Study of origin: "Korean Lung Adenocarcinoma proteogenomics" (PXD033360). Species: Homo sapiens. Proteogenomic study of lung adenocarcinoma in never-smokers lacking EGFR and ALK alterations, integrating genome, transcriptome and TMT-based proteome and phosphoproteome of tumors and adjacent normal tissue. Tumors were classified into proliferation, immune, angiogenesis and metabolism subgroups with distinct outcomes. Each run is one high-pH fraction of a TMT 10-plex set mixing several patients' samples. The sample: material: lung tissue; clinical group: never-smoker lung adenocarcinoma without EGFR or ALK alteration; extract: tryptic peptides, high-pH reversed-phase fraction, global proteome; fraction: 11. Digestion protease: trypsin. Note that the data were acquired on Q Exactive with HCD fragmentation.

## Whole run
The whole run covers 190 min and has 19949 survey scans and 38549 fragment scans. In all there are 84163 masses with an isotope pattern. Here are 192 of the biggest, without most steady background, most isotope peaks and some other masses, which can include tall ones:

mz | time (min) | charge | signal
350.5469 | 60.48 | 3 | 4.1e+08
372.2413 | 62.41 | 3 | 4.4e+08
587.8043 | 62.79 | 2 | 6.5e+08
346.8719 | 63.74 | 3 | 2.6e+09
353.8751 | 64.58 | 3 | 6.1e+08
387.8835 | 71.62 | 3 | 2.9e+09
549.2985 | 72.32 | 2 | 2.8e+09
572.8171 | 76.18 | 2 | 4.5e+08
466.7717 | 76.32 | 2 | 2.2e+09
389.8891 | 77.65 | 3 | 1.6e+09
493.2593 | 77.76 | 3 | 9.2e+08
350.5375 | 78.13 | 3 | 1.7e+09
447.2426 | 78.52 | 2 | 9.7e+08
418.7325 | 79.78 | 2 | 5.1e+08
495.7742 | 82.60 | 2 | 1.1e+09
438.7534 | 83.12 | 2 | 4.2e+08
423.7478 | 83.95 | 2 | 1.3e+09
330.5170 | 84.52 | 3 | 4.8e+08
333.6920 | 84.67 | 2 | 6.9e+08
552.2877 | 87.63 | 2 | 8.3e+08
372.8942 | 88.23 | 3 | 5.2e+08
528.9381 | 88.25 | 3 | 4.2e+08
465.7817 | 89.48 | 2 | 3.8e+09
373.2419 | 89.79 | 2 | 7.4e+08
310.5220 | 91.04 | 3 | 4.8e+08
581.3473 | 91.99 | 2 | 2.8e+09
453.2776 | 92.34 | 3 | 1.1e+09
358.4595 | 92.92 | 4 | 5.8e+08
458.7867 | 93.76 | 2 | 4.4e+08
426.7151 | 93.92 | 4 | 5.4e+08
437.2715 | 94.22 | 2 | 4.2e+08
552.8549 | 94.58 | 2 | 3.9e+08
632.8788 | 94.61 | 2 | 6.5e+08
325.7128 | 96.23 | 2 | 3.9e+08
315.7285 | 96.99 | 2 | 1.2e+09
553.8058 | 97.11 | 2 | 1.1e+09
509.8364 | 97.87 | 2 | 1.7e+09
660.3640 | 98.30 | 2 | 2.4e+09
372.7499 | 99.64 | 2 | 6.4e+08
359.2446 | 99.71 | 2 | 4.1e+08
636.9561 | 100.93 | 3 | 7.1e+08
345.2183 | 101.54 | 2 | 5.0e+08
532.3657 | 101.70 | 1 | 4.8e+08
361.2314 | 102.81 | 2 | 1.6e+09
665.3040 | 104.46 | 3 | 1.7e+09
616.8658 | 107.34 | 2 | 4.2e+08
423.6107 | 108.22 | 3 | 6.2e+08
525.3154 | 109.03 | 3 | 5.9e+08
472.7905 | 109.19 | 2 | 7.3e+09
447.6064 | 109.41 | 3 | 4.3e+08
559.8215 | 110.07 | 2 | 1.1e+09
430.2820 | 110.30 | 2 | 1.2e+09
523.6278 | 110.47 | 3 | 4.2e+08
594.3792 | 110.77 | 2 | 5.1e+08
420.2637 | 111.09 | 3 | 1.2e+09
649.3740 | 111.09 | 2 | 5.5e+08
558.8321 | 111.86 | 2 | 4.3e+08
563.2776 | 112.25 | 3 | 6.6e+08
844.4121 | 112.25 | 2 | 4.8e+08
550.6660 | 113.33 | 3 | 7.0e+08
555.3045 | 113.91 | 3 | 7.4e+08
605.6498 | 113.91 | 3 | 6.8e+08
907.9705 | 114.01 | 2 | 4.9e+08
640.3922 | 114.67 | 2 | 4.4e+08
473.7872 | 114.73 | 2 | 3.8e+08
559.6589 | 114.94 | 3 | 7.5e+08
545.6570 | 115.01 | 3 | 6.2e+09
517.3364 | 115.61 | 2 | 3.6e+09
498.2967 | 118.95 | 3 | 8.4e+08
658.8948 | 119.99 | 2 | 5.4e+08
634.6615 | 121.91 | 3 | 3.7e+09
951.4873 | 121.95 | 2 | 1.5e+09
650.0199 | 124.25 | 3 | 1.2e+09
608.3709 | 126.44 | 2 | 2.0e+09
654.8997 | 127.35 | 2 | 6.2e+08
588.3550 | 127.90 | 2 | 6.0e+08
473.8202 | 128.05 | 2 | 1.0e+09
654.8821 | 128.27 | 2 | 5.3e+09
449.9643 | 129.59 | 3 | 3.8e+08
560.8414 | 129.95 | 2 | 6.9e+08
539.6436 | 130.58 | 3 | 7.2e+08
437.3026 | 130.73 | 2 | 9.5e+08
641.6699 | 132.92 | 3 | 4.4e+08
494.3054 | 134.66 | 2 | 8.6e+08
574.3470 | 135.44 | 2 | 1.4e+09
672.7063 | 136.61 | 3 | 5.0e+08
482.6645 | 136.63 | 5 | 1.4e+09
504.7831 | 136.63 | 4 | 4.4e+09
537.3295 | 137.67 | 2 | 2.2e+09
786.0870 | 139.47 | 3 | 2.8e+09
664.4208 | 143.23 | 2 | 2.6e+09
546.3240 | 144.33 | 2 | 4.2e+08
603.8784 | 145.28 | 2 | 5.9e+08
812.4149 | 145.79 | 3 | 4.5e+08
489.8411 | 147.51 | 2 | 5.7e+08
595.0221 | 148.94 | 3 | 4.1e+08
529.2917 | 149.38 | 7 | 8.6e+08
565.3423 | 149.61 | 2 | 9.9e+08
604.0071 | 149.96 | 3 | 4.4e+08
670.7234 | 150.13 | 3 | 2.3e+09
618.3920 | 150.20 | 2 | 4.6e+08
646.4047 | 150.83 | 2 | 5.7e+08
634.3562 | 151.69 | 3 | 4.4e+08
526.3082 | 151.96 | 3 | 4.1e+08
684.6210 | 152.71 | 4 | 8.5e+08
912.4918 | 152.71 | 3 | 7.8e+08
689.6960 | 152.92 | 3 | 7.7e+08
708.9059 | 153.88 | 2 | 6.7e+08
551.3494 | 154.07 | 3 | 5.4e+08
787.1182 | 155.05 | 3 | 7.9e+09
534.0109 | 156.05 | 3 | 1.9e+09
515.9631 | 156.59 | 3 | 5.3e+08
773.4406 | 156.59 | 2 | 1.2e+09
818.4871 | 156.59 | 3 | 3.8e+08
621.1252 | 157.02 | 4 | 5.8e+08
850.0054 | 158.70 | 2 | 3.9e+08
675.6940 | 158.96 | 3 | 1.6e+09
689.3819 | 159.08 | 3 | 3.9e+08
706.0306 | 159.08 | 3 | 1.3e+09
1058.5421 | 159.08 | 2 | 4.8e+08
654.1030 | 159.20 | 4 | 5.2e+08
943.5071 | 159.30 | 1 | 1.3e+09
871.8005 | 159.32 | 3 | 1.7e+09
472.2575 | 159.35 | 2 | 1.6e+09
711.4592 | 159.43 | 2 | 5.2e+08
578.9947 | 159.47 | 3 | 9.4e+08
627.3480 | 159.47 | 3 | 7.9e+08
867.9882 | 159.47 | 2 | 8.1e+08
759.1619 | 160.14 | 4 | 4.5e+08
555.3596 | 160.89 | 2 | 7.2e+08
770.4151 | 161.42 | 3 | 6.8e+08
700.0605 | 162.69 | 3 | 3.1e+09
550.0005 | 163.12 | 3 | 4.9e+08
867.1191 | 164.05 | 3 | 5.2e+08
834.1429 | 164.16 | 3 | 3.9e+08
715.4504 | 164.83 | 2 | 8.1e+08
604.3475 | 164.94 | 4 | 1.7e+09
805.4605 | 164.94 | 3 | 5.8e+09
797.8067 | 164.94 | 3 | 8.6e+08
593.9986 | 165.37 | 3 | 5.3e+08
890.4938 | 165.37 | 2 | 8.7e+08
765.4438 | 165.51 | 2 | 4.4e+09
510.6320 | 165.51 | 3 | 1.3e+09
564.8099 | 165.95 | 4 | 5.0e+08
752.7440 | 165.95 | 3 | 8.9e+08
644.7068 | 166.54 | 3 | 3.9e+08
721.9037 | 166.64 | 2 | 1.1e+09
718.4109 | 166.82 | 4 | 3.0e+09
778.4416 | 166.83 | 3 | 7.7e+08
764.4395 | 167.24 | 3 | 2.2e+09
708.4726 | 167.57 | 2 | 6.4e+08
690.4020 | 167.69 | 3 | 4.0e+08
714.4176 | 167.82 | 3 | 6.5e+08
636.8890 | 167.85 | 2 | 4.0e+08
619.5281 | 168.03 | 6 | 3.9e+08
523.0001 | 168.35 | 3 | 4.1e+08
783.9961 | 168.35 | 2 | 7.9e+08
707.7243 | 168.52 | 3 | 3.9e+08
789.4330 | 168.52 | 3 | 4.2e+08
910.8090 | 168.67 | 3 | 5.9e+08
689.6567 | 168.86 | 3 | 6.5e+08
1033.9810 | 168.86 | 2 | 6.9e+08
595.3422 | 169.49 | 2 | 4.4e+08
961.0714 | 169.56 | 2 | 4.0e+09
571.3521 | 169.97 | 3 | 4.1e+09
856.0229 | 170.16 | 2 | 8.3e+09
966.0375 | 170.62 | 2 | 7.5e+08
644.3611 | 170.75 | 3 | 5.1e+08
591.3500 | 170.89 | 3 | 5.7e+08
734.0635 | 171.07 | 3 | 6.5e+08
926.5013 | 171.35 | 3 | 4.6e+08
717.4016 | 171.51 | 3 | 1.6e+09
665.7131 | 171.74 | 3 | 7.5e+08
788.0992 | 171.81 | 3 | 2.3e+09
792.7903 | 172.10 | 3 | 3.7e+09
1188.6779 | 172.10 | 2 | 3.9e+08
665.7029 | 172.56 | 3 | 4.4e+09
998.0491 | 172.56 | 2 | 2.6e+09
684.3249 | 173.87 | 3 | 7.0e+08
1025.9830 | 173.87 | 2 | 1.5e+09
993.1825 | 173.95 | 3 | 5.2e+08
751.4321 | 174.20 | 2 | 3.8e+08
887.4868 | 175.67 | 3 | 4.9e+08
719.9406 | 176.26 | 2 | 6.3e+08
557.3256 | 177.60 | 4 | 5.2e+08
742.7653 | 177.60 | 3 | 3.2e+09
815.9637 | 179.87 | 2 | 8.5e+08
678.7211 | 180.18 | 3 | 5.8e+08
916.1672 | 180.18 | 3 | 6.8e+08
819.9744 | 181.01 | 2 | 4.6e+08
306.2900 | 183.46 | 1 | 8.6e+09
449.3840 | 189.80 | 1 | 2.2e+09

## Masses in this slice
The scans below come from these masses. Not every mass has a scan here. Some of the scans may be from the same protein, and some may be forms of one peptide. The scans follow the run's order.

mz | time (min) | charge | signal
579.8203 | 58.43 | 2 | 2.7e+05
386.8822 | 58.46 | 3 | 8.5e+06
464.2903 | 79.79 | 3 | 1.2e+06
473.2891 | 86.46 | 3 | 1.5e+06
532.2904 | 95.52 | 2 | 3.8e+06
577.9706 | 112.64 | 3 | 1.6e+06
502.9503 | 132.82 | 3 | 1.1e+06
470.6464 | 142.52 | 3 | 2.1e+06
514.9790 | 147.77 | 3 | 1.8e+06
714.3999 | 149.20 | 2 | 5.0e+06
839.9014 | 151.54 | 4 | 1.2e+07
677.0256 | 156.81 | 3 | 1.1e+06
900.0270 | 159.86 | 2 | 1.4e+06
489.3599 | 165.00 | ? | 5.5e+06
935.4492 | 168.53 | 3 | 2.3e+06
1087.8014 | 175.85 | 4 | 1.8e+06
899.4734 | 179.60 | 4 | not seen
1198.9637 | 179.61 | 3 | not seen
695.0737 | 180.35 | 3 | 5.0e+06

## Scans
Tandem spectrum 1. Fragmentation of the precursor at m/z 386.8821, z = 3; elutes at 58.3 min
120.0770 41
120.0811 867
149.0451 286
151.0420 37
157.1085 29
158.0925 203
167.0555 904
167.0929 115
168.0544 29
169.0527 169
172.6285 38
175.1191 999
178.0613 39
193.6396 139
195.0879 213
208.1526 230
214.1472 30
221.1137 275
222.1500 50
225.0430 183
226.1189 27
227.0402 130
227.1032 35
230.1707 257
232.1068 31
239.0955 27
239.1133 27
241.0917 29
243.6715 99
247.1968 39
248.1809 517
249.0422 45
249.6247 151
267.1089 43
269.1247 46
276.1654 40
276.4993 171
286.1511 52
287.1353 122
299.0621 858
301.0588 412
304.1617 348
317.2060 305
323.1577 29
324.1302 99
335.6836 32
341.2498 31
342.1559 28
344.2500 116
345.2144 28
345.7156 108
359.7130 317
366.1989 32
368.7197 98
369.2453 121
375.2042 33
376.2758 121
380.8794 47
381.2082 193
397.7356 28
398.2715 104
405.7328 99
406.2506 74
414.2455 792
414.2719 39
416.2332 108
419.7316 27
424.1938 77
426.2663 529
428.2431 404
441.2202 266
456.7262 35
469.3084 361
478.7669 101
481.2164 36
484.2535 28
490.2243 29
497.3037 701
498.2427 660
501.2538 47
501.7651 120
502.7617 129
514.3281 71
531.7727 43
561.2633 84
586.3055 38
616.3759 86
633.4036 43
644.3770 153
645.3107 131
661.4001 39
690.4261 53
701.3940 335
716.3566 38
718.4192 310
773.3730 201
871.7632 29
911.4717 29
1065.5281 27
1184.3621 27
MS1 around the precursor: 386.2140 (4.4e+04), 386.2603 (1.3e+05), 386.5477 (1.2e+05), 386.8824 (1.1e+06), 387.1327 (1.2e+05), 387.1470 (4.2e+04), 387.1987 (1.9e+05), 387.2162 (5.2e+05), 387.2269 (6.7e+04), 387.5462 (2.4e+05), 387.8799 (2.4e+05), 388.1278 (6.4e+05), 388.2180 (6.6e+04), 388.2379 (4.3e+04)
Candidate sequences:
- [+229.1629]-RGAFGHER 99%
Assigned peaks: 120.08 (imm F) | 157.11 (y1-H2O) | 158.09 (y1-NH3) | 167.09 (int(GH-CO)) | 175.12 (y1) | 193.64 (b1++) | 195.09 (int(GH)) | 221.11 (y3++) | 222.15 (b2++) | 230.17 (cleaved tag) | 239.11 (int(HE-CO)) | 249.62 (y4++) | 267.11 (int(HE)) | 286.15 (y2-H2O) | 287.14 (y2-NH3) | 304.16 (y2) | 323.16 (y5++) | 324.13 (int(GHE)) | 342.16 (int(FGH)) | 359.71 (b5++) | 380.88 (p-H2O+++) | 381.21 (p-NH3+++) | 419.73 (b6-NH3++) | 424.19 (y3-NH3) | 426.27 (b2-NH3) | 428.24 (b6++) | 441.22 (y3) | 481.22 (y4-NH3) | 484.25 (b7-NH3++) | 497.30 (b3-NH3) | 498.24 (y4) | 514.33 (b3) | 633.40 (a4) | 644.38 (b4-NH3) | 645.31 (y5) | 661.40 (b4) | 690.43 (a5) | 701.39 (b5-NH3) | 718.42 (b5) | 773.37 (y7)

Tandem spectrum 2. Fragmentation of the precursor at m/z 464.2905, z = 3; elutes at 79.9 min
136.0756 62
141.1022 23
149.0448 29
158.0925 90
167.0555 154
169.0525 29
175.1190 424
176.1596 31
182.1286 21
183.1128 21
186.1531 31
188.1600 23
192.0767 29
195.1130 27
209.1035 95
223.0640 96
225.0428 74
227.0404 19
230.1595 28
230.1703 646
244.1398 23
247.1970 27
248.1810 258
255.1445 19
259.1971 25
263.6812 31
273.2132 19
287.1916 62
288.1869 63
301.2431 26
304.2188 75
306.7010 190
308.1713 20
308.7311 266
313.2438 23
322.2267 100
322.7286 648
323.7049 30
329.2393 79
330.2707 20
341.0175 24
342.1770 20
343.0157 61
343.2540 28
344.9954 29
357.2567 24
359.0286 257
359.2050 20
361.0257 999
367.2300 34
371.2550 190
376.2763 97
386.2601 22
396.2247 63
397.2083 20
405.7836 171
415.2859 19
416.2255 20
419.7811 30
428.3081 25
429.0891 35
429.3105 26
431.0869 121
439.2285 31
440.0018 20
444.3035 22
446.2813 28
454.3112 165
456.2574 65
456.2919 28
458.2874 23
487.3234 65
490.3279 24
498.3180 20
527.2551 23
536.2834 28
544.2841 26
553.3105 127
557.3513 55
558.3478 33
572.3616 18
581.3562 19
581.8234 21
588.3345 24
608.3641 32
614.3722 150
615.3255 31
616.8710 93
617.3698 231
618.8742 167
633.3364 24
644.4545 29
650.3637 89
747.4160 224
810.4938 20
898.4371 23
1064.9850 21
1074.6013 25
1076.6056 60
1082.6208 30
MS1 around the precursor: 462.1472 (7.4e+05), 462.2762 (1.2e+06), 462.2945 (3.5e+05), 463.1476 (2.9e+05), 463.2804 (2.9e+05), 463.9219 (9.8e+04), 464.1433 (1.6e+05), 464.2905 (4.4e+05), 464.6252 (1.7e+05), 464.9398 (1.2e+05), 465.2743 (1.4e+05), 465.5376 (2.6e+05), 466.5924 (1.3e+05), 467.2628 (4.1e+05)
Candidate sequences:
- [+229.1629]-GK[+229.1629]PPPPPSR 99%
Assigned peaks: 158.09 (y1-NH3) | 175.12 (y1) | 230.17 (cleaved tag) | 244.14 (y2-H2O) | 259.20 (a1) | 287.19 (b1) | 322.73 (b2++) | 342.18 (y3-NH3) | 359.21 (y3) | 371.26 (b3++) | 419.78 (b4++) | 439.23 (y4-NH3) | 456.26 (y4) | 458.29 (p-H2O+++) | 536.28 (y5-NH3) | 553.31 (y5) | 633.34 (y6-NH3) | 644.45 (b2) | 650.36 (y6) | 747.42 (y7)

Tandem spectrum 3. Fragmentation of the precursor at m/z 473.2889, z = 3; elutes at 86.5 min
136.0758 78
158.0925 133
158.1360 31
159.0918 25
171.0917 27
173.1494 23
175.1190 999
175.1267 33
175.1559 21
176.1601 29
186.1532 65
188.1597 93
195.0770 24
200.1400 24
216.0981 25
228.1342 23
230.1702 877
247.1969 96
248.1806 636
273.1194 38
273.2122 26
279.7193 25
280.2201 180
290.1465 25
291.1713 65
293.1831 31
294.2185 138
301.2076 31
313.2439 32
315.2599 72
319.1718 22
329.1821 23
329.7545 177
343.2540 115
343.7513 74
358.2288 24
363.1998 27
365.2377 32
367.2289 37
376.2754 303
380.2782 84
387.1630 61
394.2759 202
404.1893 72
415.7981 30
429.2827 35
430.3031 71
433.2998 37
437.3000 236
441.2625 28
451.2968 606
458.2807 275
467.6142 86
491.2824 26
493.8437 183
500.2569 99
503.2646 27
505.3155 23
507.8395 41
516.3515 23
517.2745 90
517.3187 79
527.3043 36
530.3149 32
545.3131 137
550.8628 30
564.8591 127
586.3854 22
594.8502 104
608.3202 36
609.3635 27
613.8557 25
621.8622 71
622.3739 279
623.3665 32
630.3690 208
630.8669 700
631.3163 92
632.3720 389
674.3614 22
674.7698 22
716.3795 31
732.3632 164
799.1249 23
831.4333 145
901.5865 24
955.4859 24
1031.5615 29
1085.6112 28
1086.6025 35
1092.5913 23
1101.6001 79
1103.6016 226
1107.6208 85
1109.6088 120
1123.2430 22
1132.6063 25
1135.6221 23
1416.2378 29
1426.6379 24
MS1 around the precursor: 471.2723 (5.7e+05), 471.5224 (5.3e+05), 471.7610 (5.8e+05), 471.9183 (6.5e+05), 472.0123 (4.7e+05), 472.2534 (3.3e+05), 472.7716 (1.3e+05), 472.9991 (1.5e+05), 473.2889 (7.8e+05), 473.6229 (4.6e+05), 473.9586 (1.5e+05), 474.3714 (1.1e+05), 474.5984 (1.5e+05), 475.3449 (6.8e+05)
Candidate sequences:
- [+229.1629]-K[+229.1629]VTNINDR 99%
Assigned peaks: 158.09 (y1-NH3) | 175.12 (y1) | 230.17 (cleaved tag) | 273.12 (y2-NH3) | 290.15 (y2) | 294.22 (b1++) | 329.18 (int(TNI)) | 343.75 (b2++) | 387.16 (y3-NH3) | 394.28 (b3++) | 404.19 (y3) | 451.30 (b4++) | 467.61 (p-NH3+++) | 507.84 (b5++) | 517.27 (y4) | 564.86 (b6++) | 613.86 (b7-NH3++) | 622.37 (b7++) | 631.32 (y5) | 732.36 (y6) | 831.43 (y7) | 901.59 (b4)

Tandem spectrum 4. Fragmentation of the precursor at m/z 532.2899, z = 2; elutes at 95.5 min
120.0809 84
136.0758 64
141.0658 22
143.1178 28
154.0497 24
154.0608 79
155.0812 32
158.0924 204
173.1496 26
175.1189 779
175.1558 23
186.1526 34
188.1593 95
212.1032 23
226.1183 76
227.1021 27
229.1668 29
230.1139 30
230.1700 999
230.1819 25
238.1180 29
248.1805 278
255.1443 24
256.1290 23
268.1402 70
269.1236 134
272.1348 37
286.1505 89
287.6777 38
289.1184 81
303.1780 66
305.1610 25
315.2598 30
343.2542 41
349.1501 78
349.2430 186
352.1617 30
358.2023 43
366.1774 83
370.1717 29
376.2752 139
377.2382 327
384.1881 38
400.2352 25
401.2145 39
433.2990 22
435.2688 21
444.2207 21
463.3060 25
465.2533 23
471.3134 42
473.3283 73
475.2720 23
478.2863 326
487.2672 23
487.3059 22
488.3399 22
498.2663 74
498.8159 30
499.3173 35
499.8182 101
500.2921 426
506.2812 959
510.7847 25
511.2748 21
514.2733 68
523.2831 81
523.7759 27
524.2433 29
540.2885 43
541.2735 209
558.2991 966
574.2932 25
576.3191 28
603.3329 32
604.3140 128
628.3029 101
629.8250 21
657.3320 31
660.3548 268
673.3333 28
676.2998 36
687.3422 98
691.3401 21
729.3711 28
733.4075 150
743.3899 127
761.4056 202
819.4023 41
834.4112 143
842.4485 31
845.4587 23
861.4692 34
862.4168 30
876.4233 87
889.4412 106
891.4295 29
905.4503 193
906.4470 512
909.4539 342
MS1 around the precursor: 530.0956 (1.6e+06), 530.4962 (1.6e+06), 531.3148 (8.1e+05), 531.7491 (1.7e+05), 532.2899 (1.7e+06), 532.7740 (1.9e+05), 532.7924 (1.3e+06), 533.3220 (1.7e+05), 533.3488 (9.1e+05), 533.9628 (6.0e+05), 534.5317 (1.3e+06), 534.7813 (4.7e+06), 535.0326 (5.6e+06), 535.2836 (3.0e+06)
Candidate sequences:
- [+229.1629]-FEPGTQR 98%
Assigned peaks: 120.08 (imm F) | 155.08 (int(PG)) | 158.09 (y1-NH3) | 175.12 (y1) | 212.10 (int(TQ-H2O)) | 227.10 (int(EP)) | 230.11 (int(TQ)) | 230.17 (cleaved tag) | 238.12 (int(PGT-H2O)) | 256.13 (int(PGT)) | 286.15 (y2-NH3) | 303.18 (y2) | 349.24 (a1) | 377.24 (b1) | 384.19 (int(PGTQ)) | 444.22 (y4-NH3) | 478.29 (a2) | 506.28 (b2) | 523.28 (p-H2O++) | 523.78 (p-NH3++) | 540.29 (y5-H2O) | 541.27 (y5-NH3) | 558.30 (y5) | 603.33 (b3) | 660.35 (b4) | 687.34 (y6) | 733.41 (a5) | 743.39 (b5-H2O) | 761.41 (b5)

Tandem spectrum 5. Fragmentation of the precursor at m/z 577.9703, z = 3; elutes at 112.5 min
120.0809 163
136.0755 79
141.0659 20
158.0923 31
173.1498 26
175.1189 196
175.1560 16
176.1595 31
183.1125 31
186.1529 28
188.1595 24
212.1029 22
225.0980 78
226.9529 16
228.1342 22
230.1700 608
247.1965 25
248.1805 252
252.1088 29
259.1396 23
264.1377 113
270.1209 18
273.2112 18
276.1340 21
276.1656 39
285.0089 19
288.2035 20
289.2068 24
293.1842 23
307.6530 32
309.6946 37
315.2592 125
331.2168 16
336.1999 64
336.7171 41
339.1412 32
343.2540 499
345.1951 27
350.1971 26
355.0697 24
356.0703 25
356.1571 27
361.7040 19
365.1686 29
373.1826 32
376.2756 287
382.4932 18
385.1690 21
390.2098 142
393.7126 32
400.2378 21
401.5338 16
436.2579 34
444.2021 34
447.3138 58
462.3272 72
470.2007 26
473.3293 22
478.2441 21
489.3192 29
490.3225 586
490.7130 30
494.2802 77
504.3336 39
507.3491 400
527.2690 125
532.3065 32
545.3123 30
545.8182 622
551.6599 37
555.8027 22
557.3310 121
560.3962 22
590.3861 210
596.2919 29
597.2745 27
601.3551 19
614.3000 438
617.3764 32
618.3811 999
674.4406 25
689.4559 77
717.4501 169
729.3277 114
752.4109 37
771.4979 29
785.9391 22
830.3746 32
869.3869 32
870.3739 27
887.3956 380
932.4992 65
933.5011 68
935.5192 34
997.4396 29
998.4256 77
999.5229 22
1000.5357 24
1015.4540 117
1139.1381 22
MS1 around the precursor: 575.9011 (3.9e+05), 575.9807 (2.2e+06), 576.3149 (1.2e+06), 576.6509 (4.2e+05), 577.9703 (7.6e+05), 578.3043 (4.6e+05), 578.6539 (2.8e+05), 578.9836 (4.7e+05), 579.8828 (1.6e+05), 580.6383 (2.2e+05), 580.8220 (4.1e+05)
Candidate sequences:
- [+229.1629]-LFQVQGTDSHNTR 99%
Assigned peaks: 120.08 (imm F) | 158.09 (y1-NH3) | 175.12 (y1) | 225.10 (int(SH)) | 228.13 (int(QV)) | 230.17 (cleaved tag) | 252.11 (int(HN)) | 259.14 (y2-NH3) | 264.14 (y4++) | 276.13 (int(FQ)) | 276.17 (y2) | 307.65 (y5++) | 315.26 (a1) | 339.14 (int(SHN)) | 343.25 (b1) | 365.17 (y6++) | 373.18 (y3-NH3) | 390.21 (y3) | 444.20 (y8++) | 462.33 (a2) | 490.32 (b2) | 527.27 (y4) | 590.39 (a3) | 596.29 (y5-H2O) | 597.27 (y5-NH3) | 601.36 (b3-NH3) | 614.30 (y5) | 618.38 (b3) | 689.46 (a4) | 717.45 (b4) | 729.33 (y6) | 830.37 (y7) | 869.39 (y8-H2O) | 870.37 (y8-NH3) | 887.40 (y8) | 997.44 (y9-H2O) | 998.43 (y9-NH3) | 1015.45 (y9)

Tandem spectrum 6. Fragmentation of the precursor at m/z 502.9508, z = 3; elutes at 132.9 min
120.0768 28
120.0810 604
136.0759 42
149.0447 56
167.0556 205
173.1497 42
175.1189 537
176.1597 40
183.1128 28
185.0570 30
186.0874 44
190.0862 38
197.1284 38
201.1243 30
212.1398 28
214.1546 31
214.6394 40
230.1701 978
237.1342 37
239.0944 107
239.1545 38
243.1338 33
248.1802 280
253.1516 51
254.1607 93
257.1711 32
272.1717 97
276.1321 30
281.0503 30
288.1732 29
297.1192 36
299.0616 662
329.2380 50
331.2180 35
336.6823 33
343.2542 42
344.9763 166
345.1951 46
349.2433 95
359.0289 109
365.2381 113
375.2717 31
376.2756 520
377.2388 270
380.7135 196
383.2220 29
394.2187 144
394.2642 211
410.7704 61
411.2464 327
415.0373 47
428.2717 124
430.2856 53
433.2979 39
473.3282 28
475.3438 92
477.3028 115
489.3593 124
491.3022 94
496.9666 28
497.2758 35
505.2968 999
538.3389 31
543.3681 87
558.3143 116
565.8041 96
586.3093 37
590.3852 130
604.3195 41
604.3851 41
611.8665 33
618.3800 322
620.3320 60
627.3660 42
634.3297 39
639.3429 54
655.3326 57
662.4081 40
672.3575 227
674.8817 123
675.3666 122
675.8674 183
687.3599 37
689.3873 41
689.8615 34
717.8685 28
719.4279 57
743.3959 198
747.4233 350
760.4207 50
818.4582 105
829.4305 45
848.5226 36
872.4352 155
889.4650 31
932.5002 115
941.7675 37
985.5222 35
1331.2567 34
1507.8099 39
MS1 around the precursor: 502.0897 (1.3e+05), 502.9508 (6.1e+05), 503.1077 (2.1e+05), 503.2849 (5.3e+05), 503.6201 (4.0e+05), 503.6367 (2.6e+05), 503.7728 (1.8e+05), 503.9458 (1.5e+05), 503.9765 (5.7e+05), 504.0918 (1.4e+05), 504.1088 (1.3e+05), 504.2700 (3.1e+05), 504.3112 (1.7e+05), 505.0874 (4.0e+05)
Candidate sequences:
- [+229.1629]-FQIEANFPRR 99%
Assigned peaks: 120.08 (imm F) | 175.12 (y1) | 186.09 (int(AN)) | 214.64 (y3++) | 230.17 (cleaved tag) | 243.13 (int(IE)) | 254.16 (int(PR)) | 288.17 (y4++) | 331.22 (y2) | 336.68 (y5-NH3++) | 345.20 (y5++) | 349.24 (a1) | 377.24 (b1) | 380.71 (y6++) | 411.25 (y3-NH3) | 428.27 (y3) | 477.30 (a2) | 497.28 (p-NH3+++) | 505.30 (b2) | 558.31 (y4-NH3) | 565.80 (y9++) | 590.39 (a3) | 618.38 (b3) | 672.36 (y5-NH3) | 689.39 (y5) | 719.43 (a4) | 743.40 (y6-NH3) | 747.42 (b4) | 760.42 (y6) | 818.46 (b5) | 872.44 (y7-NH3) | 889.47 (y7) | 932.50 (b6) | 985.52 (y8-NH3)

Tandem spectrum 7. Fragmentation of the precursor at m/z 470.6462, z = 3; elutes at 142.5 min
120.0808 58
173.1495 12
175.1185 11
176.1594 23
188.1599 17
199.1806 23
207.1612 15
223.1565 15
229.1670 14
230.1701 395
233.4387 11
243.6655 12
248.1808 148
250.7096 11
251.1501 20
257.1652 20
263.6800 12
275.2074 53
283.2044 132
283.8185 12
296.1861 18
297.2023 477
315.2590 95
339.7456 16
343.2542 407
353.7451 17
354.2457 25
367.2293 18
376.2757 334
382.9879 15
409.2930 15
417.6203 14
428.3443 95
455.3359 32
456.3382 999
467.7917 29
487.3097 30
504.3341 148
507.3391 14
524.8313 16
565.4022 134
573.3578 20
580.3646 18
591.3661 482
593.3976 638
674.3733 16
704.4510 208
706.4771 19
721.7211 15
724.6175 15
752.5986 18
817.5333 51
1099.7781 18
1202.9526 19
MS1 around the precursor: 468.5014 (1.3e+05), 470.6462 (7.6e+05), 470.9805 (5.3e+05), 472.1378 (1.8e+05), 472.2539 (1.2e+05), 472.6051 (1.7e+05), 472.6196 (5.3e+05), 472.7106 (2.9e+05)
Candidate sequences:
- [+229.1629]-LIHLLSQK[+229.1629] 99%
Assigned peaks: 223.16 (int(IH-CO)) | 230.17 (cleaved tag) | 251.15 (int(IH)) | 296.19 (y3++) | 297.20 (b3++) | 315.26 (a1) | 343.25 (b1) | 353.75 (b4++) | 376.28 (y1) | 428.34 (a2) | 456.34 (b2) | 487.31 (y2-NH3) | 504.33 (y2) | 565.40 (a3) | 573.36 (y3-H2O) | 591.37 (y3) | 593.40 (b3) | 704.45 (y4) | 706.48 (b4) | 817.53 (y5)

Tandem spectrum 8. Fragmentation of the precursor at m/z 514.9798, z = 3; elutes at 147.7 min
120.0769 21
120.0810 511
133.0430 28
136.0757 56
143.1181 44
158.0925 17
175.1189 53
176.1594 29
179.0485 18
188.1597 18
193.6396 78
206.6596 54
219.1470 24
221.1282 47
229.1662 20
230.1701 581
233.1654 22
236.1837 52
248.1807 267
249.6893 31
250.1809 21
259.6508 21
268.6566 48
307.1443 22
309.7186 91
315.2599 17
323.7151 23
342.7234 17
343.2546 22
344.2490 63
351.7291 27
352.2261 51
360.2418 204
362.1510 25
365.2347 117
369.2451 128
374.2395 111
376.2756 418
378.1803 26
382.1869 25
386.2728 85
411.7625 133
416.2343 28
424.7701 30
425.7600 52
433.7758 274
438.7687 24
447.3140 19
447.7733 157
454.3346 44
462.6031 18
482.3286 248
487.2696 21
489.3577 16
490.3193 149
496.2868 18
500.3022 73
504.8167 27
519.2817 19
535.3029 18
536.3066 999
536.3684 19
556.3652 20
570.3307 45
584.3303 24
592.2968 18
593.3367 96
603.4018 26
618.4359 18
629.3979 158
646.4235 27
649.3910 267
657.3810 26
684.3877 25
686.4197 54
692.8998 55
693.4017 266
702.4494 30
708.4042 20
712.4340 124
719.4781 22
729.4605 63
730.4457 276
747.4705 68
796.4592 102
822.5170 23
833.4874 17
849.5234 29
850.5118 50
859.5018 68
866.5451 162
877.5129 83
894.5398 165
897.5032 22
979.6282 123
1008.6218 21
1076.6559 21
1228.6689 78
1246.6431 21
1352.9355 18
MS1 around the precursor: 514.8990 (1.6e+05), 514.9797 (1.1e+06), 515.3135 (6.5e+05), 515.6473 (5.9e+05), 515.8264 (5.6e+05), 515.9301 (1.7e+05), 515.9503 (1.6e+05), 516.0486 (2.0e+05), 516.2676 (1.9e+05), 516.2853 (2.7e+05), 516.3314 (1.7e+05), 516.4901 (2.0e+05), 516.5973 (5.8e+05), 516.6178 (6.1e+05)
Candidate sequences:
- [+229.1629]-RIFTFIC[+57.0215]K[+229.1629] 99%
Assigned peaks: 120.08 (imm F) | 133.04 (imm C(cam)) | 193.64 (b1++) | 230.17 (cleaved tag) | 250.18 (b2++) | 268.66 (y2++) | 323.72 (b3++) | 365.23 (b4-H2O++) | 374.24 (b4++) | 376.28 (y1) | 386.27 (b1) | 438.77 (b5-H2O++) | 447.77 (b5++) | 482.33 (b2-NH3) | 519.28 (y2-NH3) | 536.31 (y2) | 570.33 (y7-H2O++) | 584.33 (b7++) | 629.40 (b3-NH3) | 646.42 (b3) | 649.39 (y3) | 719.48 (a4) | 729.46 (b4-H2O) | 730.45 (b4-NH3) | 747.47 (b4) | 796.46 (y4) | 866.55 (a5) | 877.51 (b5-NH3) | 894.54 (b5) | 897.50 (y5)

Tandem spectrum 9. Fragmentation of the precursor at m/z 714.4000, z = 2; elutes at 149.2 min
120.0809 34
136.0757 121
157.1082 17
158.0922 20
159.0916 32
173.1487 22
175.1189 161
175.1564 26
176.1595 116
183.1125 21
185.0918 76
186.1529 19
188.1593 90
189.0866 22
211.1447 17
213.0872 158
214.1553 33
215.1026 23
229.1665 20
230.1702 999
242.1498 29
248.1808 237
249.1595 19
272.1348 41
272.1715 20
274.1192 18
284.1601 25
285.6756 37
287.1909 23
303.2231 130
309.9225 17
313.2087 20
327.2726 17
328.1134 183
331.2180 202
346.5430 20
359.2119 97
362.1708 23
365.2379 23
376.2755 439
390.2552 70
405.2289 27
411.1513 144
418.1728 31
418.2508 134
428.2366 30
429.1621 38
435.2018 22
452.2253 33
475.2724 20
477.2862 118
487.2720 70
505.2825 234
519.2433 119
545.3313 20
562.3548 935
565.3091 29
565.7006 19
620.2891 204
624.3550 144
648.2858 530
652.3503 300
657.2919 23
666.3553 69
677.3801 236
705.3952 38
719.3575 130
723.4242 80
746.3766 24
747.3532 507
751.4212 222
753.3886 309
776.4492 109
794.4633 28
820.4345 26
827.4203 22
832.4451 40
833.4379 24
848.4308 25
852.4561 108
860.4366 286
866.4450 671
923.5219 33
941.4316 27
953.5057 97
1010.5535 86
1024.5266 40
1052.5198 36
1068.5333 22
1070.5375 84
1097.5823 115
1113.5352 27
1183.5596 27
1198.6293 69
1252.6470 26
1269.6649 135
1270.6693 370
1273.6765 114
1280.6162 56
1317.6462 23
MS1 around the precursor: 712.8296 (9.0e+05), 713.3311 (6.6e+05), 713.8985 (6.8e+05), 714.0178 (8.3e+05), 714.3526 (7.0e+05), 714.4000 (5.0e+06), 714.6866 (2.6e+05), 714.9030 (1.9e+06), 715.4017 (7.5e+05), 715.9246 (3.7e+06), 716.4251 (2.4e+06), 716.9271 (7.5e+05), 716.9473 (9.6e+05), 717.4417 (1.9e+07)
Candidate sequences:
- [+229.1629]-TSSFVDWK[+229.1629] 99%
Assigned peaks: 120.08 (imm F) | 159.09 (imm W) | 230.17 (cleaved tag) | 303.22 (a1) | 331.22 (b1) | 362.17 (int(FVD)) | 376.28 (y1) | 390.26 (a2) | 418.25 (b2) | 477.29 (a3) | 487.27 (b3-H2O) | 505.28 (b3) | 545.33 (y2-NH3) | 562.35 (y2) | 624.36 (a4) | 652.35 (b4) | 677.38 (y3) | 705.40 (p-H2O++) | 723.42 (a5) | 751.42 (b5) | 776.45 (y4) | 848.43 (b6-H2O) | 866.45 (b6) | 923.52 (y5) | 1010.55 (y6) | 1024.53 (a7) | 1052.52 (b7) | 1097.58 (y7)

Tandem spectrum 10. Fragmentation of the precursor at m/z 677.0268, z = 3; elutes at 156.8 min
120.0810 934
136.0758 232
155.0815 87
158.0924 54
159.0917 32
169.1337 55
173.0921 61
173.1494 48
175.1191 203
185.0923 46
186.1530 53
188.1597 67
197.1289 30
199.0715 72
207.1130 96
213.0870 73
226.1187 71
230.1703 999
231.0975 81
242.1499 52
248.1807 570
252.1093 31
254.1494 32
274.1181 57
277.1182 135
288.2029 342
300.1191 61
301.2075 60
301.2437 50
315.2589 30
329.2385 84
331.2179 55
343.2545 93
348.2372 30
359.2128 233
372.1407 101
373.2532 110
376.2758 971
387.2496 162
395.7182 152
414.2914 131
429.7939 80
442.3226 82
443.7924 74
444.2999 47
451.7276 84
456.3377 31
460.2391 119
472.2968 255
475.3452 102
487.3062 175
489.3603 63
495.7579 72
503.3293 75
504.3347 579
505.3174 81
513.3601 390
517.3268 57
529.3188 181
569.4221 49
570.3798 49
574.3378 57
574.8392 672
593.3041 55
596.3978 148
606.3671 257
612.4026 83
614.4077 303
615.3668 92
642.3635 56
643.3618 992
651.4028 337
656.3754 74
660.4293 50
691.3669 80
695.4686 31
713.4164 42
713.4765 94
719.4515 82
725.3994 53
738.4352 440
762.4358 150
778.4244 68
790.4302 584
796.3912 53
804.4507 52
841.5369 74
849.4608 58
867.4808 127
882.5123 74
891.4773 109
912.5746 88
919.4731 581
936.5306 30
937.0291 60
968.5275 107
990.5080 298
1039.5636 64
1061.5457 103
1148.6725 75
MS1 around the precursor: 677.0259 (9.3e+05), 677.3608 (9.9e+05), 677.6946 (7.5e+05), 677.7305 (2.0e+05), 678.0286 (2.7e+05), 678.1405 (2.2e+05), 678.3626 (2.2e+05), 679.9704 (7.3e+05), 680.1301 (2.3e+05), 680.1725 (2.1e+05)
Candidate sequences:
- [+229.1629]-ELGNFEAATESFQK[+229.1629] 99%
Assigned peaks: 120.08 (imm F) | 155.08 (int(AT-H2O)) | 173.09 (int(AT)) | 213.09 (int(TE-H2O)) | 230.17 (cleaved tag) | 231.10 (int(TE)) | 277.12 (int(FE)) | 331.22 (a1) | 359.21 (b1) | 376.28 (y1) | 444.30 (a2) | 472.30 (b2) | 487.31 (y2-NH3) | 504.33 (y2) | 529.32 (b3) | 615.37 (a4) | 643.36 (b4) | 651.40 (y3) | 738.44 (y4) | 762.44 (a5) | 790.43 (b5) | 849.46 (y5-H2O) | 867.48 (y5) | 891.48 (a6) | 919.47 (b6) | 968.53 (y6) | 990.51 (b7) | 1039.56 (y7) | 1061.55 (b8)
Likely also present: [+229.1629]-K[+229.1629]GELFDYLTEK[+229.1629]/3 at m/z 677.40, with 505.32 (y2) | 606.37 (y3) | 719.45 (y4) | 882.51 (y5) | 1148.67 (b6)

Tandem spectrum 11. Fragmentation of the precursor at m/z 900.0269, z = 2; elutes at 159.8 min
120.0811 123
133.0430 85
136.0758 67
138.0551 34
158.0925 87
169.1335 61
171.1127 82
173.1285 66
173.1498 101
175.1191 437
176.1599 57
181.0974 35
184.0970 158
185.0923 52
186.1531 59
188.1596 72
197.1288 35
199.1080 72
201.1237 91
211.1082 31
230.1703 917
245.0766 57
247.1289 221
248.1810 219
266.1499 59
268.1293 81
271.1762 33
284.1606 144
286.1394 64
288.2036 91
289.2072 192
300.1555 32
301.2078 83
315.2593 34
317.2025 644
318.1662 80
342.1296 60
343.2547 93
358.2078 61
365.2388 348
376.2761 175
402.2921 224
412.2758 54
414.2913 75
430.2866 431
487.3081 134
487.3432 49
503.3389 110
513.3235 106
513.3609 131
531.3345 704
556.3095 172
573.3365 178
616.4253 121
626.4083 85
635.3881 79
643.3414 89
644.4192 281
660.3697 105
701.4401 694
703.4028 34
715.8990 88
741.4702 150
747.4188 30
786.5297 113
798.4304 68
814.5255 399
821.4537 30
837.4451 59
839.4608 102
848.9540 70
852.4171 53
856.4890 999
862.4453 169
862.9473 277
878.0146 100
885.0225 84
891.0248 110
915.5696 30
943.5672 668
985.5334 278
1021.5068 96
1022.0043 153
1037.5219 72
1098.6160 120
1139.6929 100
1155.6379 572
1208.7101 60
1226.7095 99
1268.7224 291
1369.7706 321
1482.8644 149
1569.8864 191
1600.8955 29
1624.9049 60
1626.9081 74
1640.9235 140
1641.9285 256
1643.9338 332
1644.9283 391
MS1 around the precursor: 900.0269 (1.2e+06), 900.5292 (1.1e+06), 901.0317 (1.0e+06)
Candidate sequences:
- [+229.1629]-SLTLGIEPVSPTSLR 99%
Assigned peaks: 158.09 (y1-NH3) | 169.13 (int(PV-CO)) | 171.11 (int(LG)) | 173.13 (int(SL-CO)) | 175.12 (y1) | 181.10 (int(PT-H2O)) | 185.09 (int(SP)) | 197.13 (int(PV)) | 199.11 (int(PT)) | 201.12 (int(SL)) | 230.17 (cleaved tag) | 266.15 (int(PVS-H2O)) | 268.13 (int(SPT-H2O)) | 271.18 (y2-NH3) | 284.16 (int(PVS)) | 286.14 (int(SPT)) | 288.20 (y2) | 289.21 (a1) | 300.16 (int(GIE)) | 317.20 (b1) | 358.21 (y3-NH3) | 402.29 (a2) | 412.28 (b2-H2O) | 430.29 (b2) | 503.34 (a3) | 513.32 (b3-H2O) | 531.33 (b3) | 556.31 (y5-NH3) | 573.34 (y5) | 616.43 (a4) | 626.41 (b4-H2O) | 643.34 (y6-NH3) | 644.42 (b4) | 660.37 (y6) | 701.44 (b5) | 786.53 (a6) | 814.53 (b6) | 839.46 (y8-NH3) | 856.49 (y8) | 891.02 (p-H2O++) | 915.57 (a7) | 943.57 (b7) | 985.53 (y9) | 1098.62 (y10) | 1139.69 (b9) | 1155.64 (y11) | 1208.71 (b10-H2O) | 1226.71 (b10) | 1268.72 (y12) | 1369.77 (y13) | 1482.86 (y14)

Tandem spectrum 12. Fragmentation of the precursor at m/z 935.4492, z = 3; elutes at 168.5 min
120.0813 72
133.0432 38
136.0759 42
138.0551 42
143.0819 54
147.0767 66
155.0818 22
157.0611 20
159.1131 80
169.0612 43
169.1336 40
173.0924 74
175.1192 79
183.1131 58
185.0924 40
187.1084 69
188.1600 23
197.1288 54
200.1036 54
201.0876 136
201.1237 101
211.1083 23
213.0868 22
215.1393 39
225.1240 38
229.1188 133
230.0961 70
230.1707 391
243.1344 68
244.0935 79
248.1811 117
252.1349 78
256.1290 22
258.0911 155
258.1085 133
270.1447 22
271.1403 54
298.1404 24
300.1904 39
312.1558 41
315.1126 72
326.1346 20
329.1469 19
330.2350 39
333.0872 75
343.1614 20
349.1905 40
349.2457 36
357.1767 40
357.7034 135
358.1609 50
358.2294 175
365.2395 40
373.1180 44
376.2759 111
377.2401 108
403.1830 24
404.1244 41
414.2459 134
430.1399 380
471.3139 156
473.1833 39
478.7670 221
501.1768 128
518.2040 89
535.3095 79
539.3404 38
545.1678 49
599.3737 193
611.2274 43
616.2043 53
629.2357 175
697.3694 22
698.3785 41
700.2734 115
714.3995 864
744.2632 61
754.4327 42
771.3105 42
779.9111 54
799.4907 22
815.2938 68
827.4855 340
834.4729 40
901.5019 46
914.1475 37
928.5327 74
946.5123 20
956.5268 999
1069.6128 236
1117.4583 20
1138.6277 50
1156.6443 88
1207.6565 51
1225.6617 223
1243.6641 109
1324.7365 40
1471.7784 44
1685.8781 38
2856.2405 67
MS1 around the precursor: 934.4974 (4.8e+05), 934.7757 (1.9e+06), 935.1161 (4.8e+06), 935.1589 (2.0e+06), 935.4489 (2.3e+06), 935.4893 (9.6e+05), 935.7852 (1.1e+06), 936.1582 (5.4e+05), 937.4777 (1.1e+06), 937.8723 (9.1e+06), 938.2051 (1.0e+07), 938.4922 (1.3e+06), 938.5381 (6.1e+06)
Candidate sequences:
- [+229.1629]-QIQDMTPLSEQEM[+15.9949]NAHLAEESR as its M+2 isotope 65%
Assigned peaks: 175.12 (y1) | 230.17 (cleaved tag) | 330.24 (a1) | 357.18 (int(IQD)) | 358.23 (b1) | 471.31 (b2) | 599.37 (b3) | 697.37 (b4-NH3) | 698.38 (b4-NH3 M+1) | 714.40 (b4) | 1243.66 (b9)

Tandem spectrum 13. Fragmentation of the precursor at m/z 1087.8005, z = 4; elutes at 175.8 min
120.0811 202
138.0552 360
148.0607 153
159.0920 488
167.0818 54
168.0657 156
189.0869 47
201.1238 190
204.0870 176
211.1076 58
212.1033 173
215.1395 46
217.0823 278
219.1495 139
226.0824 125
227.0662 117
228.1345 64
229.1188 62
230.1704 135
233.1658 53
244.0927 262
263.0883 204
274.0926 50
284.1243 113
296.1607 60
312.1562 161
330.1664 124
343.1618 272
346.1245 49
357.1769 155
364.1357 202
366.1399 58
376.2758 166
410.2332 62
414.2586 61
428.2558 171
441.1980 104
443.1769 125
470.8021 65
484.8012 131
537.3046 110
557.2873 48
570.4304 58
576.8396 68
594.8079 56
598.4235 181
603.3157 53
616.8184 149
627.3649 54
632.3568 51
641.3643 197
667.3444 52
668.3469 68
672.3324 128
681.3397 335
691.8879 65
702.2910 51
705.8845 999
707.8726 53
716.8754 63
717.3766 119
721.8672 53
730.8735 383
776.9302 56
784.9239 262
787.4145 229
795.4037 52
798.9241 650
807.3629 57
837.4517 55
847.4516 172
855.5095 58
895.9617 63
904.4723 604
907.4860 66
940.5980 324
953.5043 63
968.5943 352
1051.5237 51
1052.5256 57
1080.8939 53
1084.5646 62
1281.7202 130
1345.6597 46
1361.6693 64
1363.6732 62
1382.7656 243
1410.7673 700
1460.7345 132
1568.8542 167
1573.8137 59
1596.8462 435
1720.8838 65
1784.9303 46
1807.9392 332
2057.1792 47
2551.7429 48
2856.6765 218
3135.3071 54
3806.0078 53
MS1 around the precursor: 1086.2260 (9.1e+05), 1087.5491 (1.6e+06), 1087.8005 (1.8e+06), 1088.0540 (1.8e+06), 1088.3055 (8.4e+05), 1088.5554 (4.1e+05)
Candidate sequences:
- [+229.1629]-RVLPC[+57.0215]IPSEEWPNPPTLQEAGLSHTEVLFVQDLTDE as its M+2 isotope 80%
- [+229.1629]-RVLPC[+57.0215]IPSEEWPNPPTLQ[+0.9840]EAGLSHTEVLFVQDLTDE as its M+1 isotope 10%
Assigned peaks (top candidate): 120.08 (imm F) | 148.06 (y1) | 159.09 (imm W) | 189.09 (int(SE-CO)) | 201.12 (int(LS)) | 211.11 (int(EV-H2O)) | 212.10 (int(PN)) | 215.14 (int(TL)) | 217.08 (int(SE)) | 228.13 (int(VQ)) | 229.12 (int(EV)) | 230.17 (cleaved tag) | 244.09 (int(QD)) | 263.09 (y2) | 296.16 (int(PPT)) | 312.16 (int(TEV-H2O)) | 330.17 (int(TEV)) | 343.16 (int(VQD)) | 346.12 (y3-H2O) | 357.18 (int(QDL)) | 364.14 (y3) | 428.26 (b5++) | 443.18 (int(PSEE)) | 484.80 (b6++) | 537.30 (int(PPTLQ)) | 570.43 (a3) | 576.84 (b8++) | 598.42 (b3) | 632.36 (b9-H2O++) | 641.36 (b9++) | 702.29 (y6-H2O) | 705.88 (b10++) | 798.92 (b11++) | 847.45 (b12++) | 855.51 (b5) | 895.96 (b13-NH3++) | 904.47 (b13++) | 940.60 (a6) | 968.59 (b6) | 1281.72 (b9) | 1382.77 (a10) | 1410.77 (b10) | 1568.85 (a11) | 1596.85 (b11) | 1807.94 (b13)

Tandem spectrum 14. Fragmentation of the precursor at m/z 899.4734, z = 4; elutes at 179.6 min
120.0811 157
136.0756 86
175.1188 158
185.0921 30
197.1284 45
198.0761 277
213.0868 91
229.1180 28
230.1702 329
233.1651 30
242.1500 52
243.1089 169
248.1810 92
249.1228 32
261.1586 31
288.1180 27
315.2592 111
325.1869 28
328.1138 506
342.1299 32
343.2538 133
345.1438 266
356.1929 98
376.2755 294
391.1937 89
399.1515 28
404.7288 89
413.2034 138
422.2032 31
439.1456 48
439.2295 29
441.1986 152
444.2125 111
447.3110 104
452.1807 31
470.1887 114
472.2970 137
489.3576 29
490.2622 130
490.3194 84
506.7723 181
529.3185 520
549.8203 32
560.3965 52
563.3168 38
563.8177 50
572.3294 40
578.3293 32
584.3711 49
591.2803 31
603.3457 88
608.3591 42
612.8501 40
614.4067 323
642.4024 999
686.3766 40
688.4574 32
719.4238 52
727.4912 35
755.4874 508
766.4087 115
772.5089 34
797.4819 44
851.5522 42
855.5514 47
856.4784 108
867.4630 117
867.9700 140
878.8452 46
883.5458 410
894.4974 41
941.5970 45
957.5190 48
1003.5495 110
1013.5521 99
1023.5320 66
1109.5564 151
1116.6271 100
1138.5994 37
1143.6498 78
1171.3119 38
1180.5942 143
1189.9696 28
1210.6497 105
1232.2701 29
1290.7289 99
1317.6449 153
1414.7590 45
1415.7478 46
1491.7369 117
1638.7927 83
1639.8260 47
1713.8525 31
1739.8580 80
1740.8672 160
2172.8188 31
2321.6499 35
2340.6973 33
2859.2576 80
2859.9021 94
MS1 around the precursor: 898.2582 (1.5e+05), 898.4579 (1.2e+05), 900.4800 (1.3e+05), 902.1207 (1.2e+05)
Candidate sequences:
- [+229.1629]-LEGLIQPDDLINQLTFIM[+15.9949]DANQTYLVSER 99%
Assigned peaks: 120.08 (imm F) | 136.08 (imm Y) | 175.12 (y1) | 230.17 (cleaved tag) | 315.26 (a1) | 328.11 (int(PDD)) | 343.25 (b1) | 356.19 (int(INQ)) | 391.19 (y3) | 441.20 (int(PDDL)) | 472.30 (b2) | 490.26 (y4) | 529.32 (b3) | 603.35 (y5) | 614.41 (a4) | 642.40 (b4) | 727.49 (a5) | 755.49 (b5) | 766.41 (y6) | 855.55 (a6) | 867.46 (y7) | 883.55 (b6) | 1109.56 (y9) | 1180.59 (y10) | 1210.65 (b9) | 1491.74 (y13-CH4SO) | 1739.86 (y15-CH4SO) | 1740.87 (y15-CH4SO M+1)

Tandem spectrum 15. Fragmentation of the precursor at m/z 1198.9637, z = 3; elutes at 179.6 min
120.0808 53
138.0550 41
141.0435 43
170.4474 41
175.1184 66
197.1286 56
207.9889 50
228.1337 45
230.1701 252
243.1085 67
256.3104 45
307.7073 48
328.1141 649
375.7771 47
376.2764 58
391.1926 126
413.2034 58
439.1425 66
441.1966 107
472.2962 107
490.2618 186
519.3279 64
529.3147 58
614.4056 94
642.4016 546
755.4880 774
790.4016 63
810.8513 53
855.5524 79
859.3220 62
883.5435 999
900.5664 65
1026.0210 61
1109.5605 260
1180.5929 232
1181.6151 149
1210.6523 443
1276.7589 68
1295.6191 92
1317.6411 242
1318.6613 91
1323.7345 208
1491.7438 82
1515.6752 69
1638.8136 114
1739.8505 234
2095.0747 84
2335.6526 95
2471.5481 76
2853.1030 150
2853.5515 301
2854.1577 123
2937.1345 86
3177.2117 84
The same neutral mass as scan 14, at another charge and at about the same time. Shared peaks include that scan's b5, b6, b9, y1, y3, y4, y9 and y10.
Candidate sequences:
- [+229.1629]-LEGLIQPDDLINQLTFIM[+15.9949]DANQTYLVSER 90%
Assigned peaks: 120.08 (imm F) | 175.12 (y1) | 228.13 (int(IN)) | 230.17 (cleaved tag) | 243.11 (int(NQ)) | 328.11 (int(PDD)) | 391.19 (y3) | 441.20 (int(PDDL)) | 472.30 (b2) | 490.26 (y4) | 529.31 (b3) | 614.41 (a4) | 642.40 (b4) | 755.49 (b5) | 855.55 (a6) | 883.54 (b6) | 1109.56 (y9) | 1180.59 (y10) | 1210.65 (b9) | 1295.62 (y11) | 1323.73 (b10) | 1491.74 (y13-CH4SO) | 1638.81 (y14-CH4SO) | 1739.85 (y15-CH4SO)

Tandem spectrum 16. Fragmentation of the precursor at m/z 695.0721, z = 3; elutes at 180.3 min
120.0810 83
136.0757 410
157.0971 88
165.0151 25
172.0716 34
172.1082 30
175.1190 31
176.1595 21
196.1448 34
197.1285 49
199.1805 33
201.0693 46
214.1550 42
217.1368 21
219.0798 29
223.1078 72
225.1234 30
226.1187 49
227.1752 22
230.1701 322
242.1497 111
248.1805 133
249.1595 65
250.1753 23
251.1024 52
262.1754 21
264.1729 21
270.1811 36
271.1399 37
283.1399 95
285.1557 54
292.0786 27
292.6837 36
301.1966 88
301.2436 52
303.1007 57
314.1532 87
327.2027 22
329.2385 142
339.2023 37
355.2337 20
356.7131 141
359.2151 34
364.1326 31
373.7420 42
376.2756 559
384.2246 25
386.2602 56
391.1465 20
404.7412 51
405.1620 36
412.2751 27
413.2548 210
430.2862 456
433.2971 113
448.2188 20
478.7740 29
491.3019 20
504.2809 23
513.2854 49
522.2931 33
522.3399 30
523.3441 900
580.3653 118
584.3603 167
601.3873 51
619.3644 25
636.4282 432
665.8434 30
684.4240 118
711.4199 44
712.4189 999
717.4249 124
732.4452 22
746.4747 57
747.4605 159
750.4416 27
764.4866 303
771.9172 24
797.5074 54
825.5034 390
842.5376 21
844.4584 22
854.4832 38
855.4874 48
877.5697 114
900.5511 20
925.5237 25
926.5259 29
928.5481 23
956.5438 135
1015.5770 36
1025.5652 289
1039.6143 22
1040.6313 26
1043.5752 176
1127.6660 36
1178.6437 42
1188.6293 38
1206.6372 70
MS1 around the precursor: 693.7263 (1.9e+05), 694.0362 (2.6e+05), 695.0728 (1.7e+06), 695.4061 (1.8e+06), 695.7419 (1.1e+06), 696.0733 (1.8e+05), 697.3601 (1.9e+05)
Candidate sequences:
- [+229.1629]-VTPGQLMSYIQLFK[+229.1629] 99%
Assigned peaks: 120.08 (imm F) | 136.08 (imm Y) | 201.07 (int(MS-H2O)) | 214.16 (int(QL-CO)) | 219.08 (int(MS)) | 223.11 (int(SY-CO)) | 230.17 (cleaved tag) | 242.15 (int(QL)) | 251.10 (int(SY)) | 262.18 (y2++) | 283.14 (int(PGQ)) | 301.24 (a1) | 329.24 (b1) | 355.23 (int(IQL)) | 376.28 (y1) | 412.28 (b2-H2O) | 430.29 (b2) | 523.34 (y2) | 584.36 (b4) | 636.43 (y3) | 684.42 (a5) | 712.42 (b5) | 746.47 (y4-H2O) | 747.46 (y4-NH3) | 764.49 (y4) | 797.51 (a6) | 825.50 (b6) | 877.57 (y5) | 928.55 (a7) | 956.54 (b7) | 1015.58 (a8) | 1025.57 (b8-H2O) | 1040.63 (y6) | 1043.58 (b8) | 1127.67 (y7) | 1178.64 (a9) | 1188.63 (b9-H2O) | 1206.64 (b9)

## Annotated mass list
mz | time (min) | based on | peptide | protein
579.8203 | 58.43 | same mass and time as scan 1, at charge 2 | [+229.1629]-RGAFGHER | DTYMK
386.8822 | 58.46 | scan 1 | [+229.1629]-RGAFGHER | DTYMK
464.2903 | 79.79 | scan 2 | [+229.1629]-GK[+229.1629]PPPPPSR | WIPF2
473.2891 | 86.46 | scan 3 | [+229.1629]-K[+229.1629]VTNINDR | WIPF2
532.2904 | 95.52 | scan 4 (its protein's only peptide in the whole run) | [+229.1629]-FEPGTQR | MOB3A (or a close relative) (rests on one peptide)
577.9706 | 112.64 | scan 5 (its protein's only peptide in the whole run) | [+229.1629]-LFQVQGTDSHNTR | VILL (rests on one peptide)
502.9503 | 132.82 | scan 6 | [+229.1629]-FQIEANFPRR | FAF2
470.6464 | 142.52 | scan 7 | [+229.1629]-LIHLLSQK[+229.1629] | PNPLA6
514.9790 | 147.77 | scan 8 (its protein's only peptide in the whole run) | [+229.1629]-RIFTFIC[+57.0215]K[+229.1629] | GULP1 (rests on one peptide)
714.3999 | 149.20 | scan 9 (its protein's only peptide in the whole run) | [+229.1629]-TSSFVDWK[+229.1629] | AP1S3 (rests on one peptide)
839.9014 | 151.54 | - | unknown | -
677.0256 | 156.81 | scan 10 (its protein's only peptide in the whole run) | [+229.1629]-ELGNFEAATESFQK[+229.1629] | TTC13 (rests on one peptide)
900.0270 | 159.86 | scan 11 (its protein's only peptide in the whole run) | [+229.1629]-SLTLGIEPVSPTSLR | VASN (rests on one peptide)
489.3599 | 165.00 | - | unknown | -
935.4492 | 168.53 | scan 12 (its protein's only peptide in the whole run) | [+229.1629]-QIQDMTPLSEQEM[+15.9949]NAHLAEESR as its M+2 isotope (uncertain) | PLXND1, if the peptide is right (rests on one peptide)
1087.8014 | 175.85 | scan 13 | [+229.1629]-RVLPC[+57.0215]IPSEEWPNPPTLQEAGLSHTEVLFVQDLTDE as its M+2 isotope (uncertain) | FAF2
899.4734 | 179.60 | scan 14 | [+229.1629]-LEGLIQPDDLINQLTFIM[+15.9949]DANQTYLVSER | FAF2
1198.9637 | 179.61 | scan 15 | [+229.1629]-LEGLIQPDDLINQLTFIM[+15.9949]DANQTYLVSER | FAF2
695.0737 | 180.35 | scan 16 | [+229.1629]-VTPGQLMSYIQLFK[+229.1629] | SCFD2

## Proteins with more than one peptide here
- Scans 2 and 3: 2 peptides of WAS/WASL-interacting protein family member 2 (WIPF2, Q8TF74). These scans cover residues 52-59 and 357-365 of its 440 residues.
- Scans 6, 13, 14 and 15: 3 peptides of FAS-associated factor 2 (FAF2, Q96CS3). These scans cover residues 249-277 and 401-445 of its 445 residues.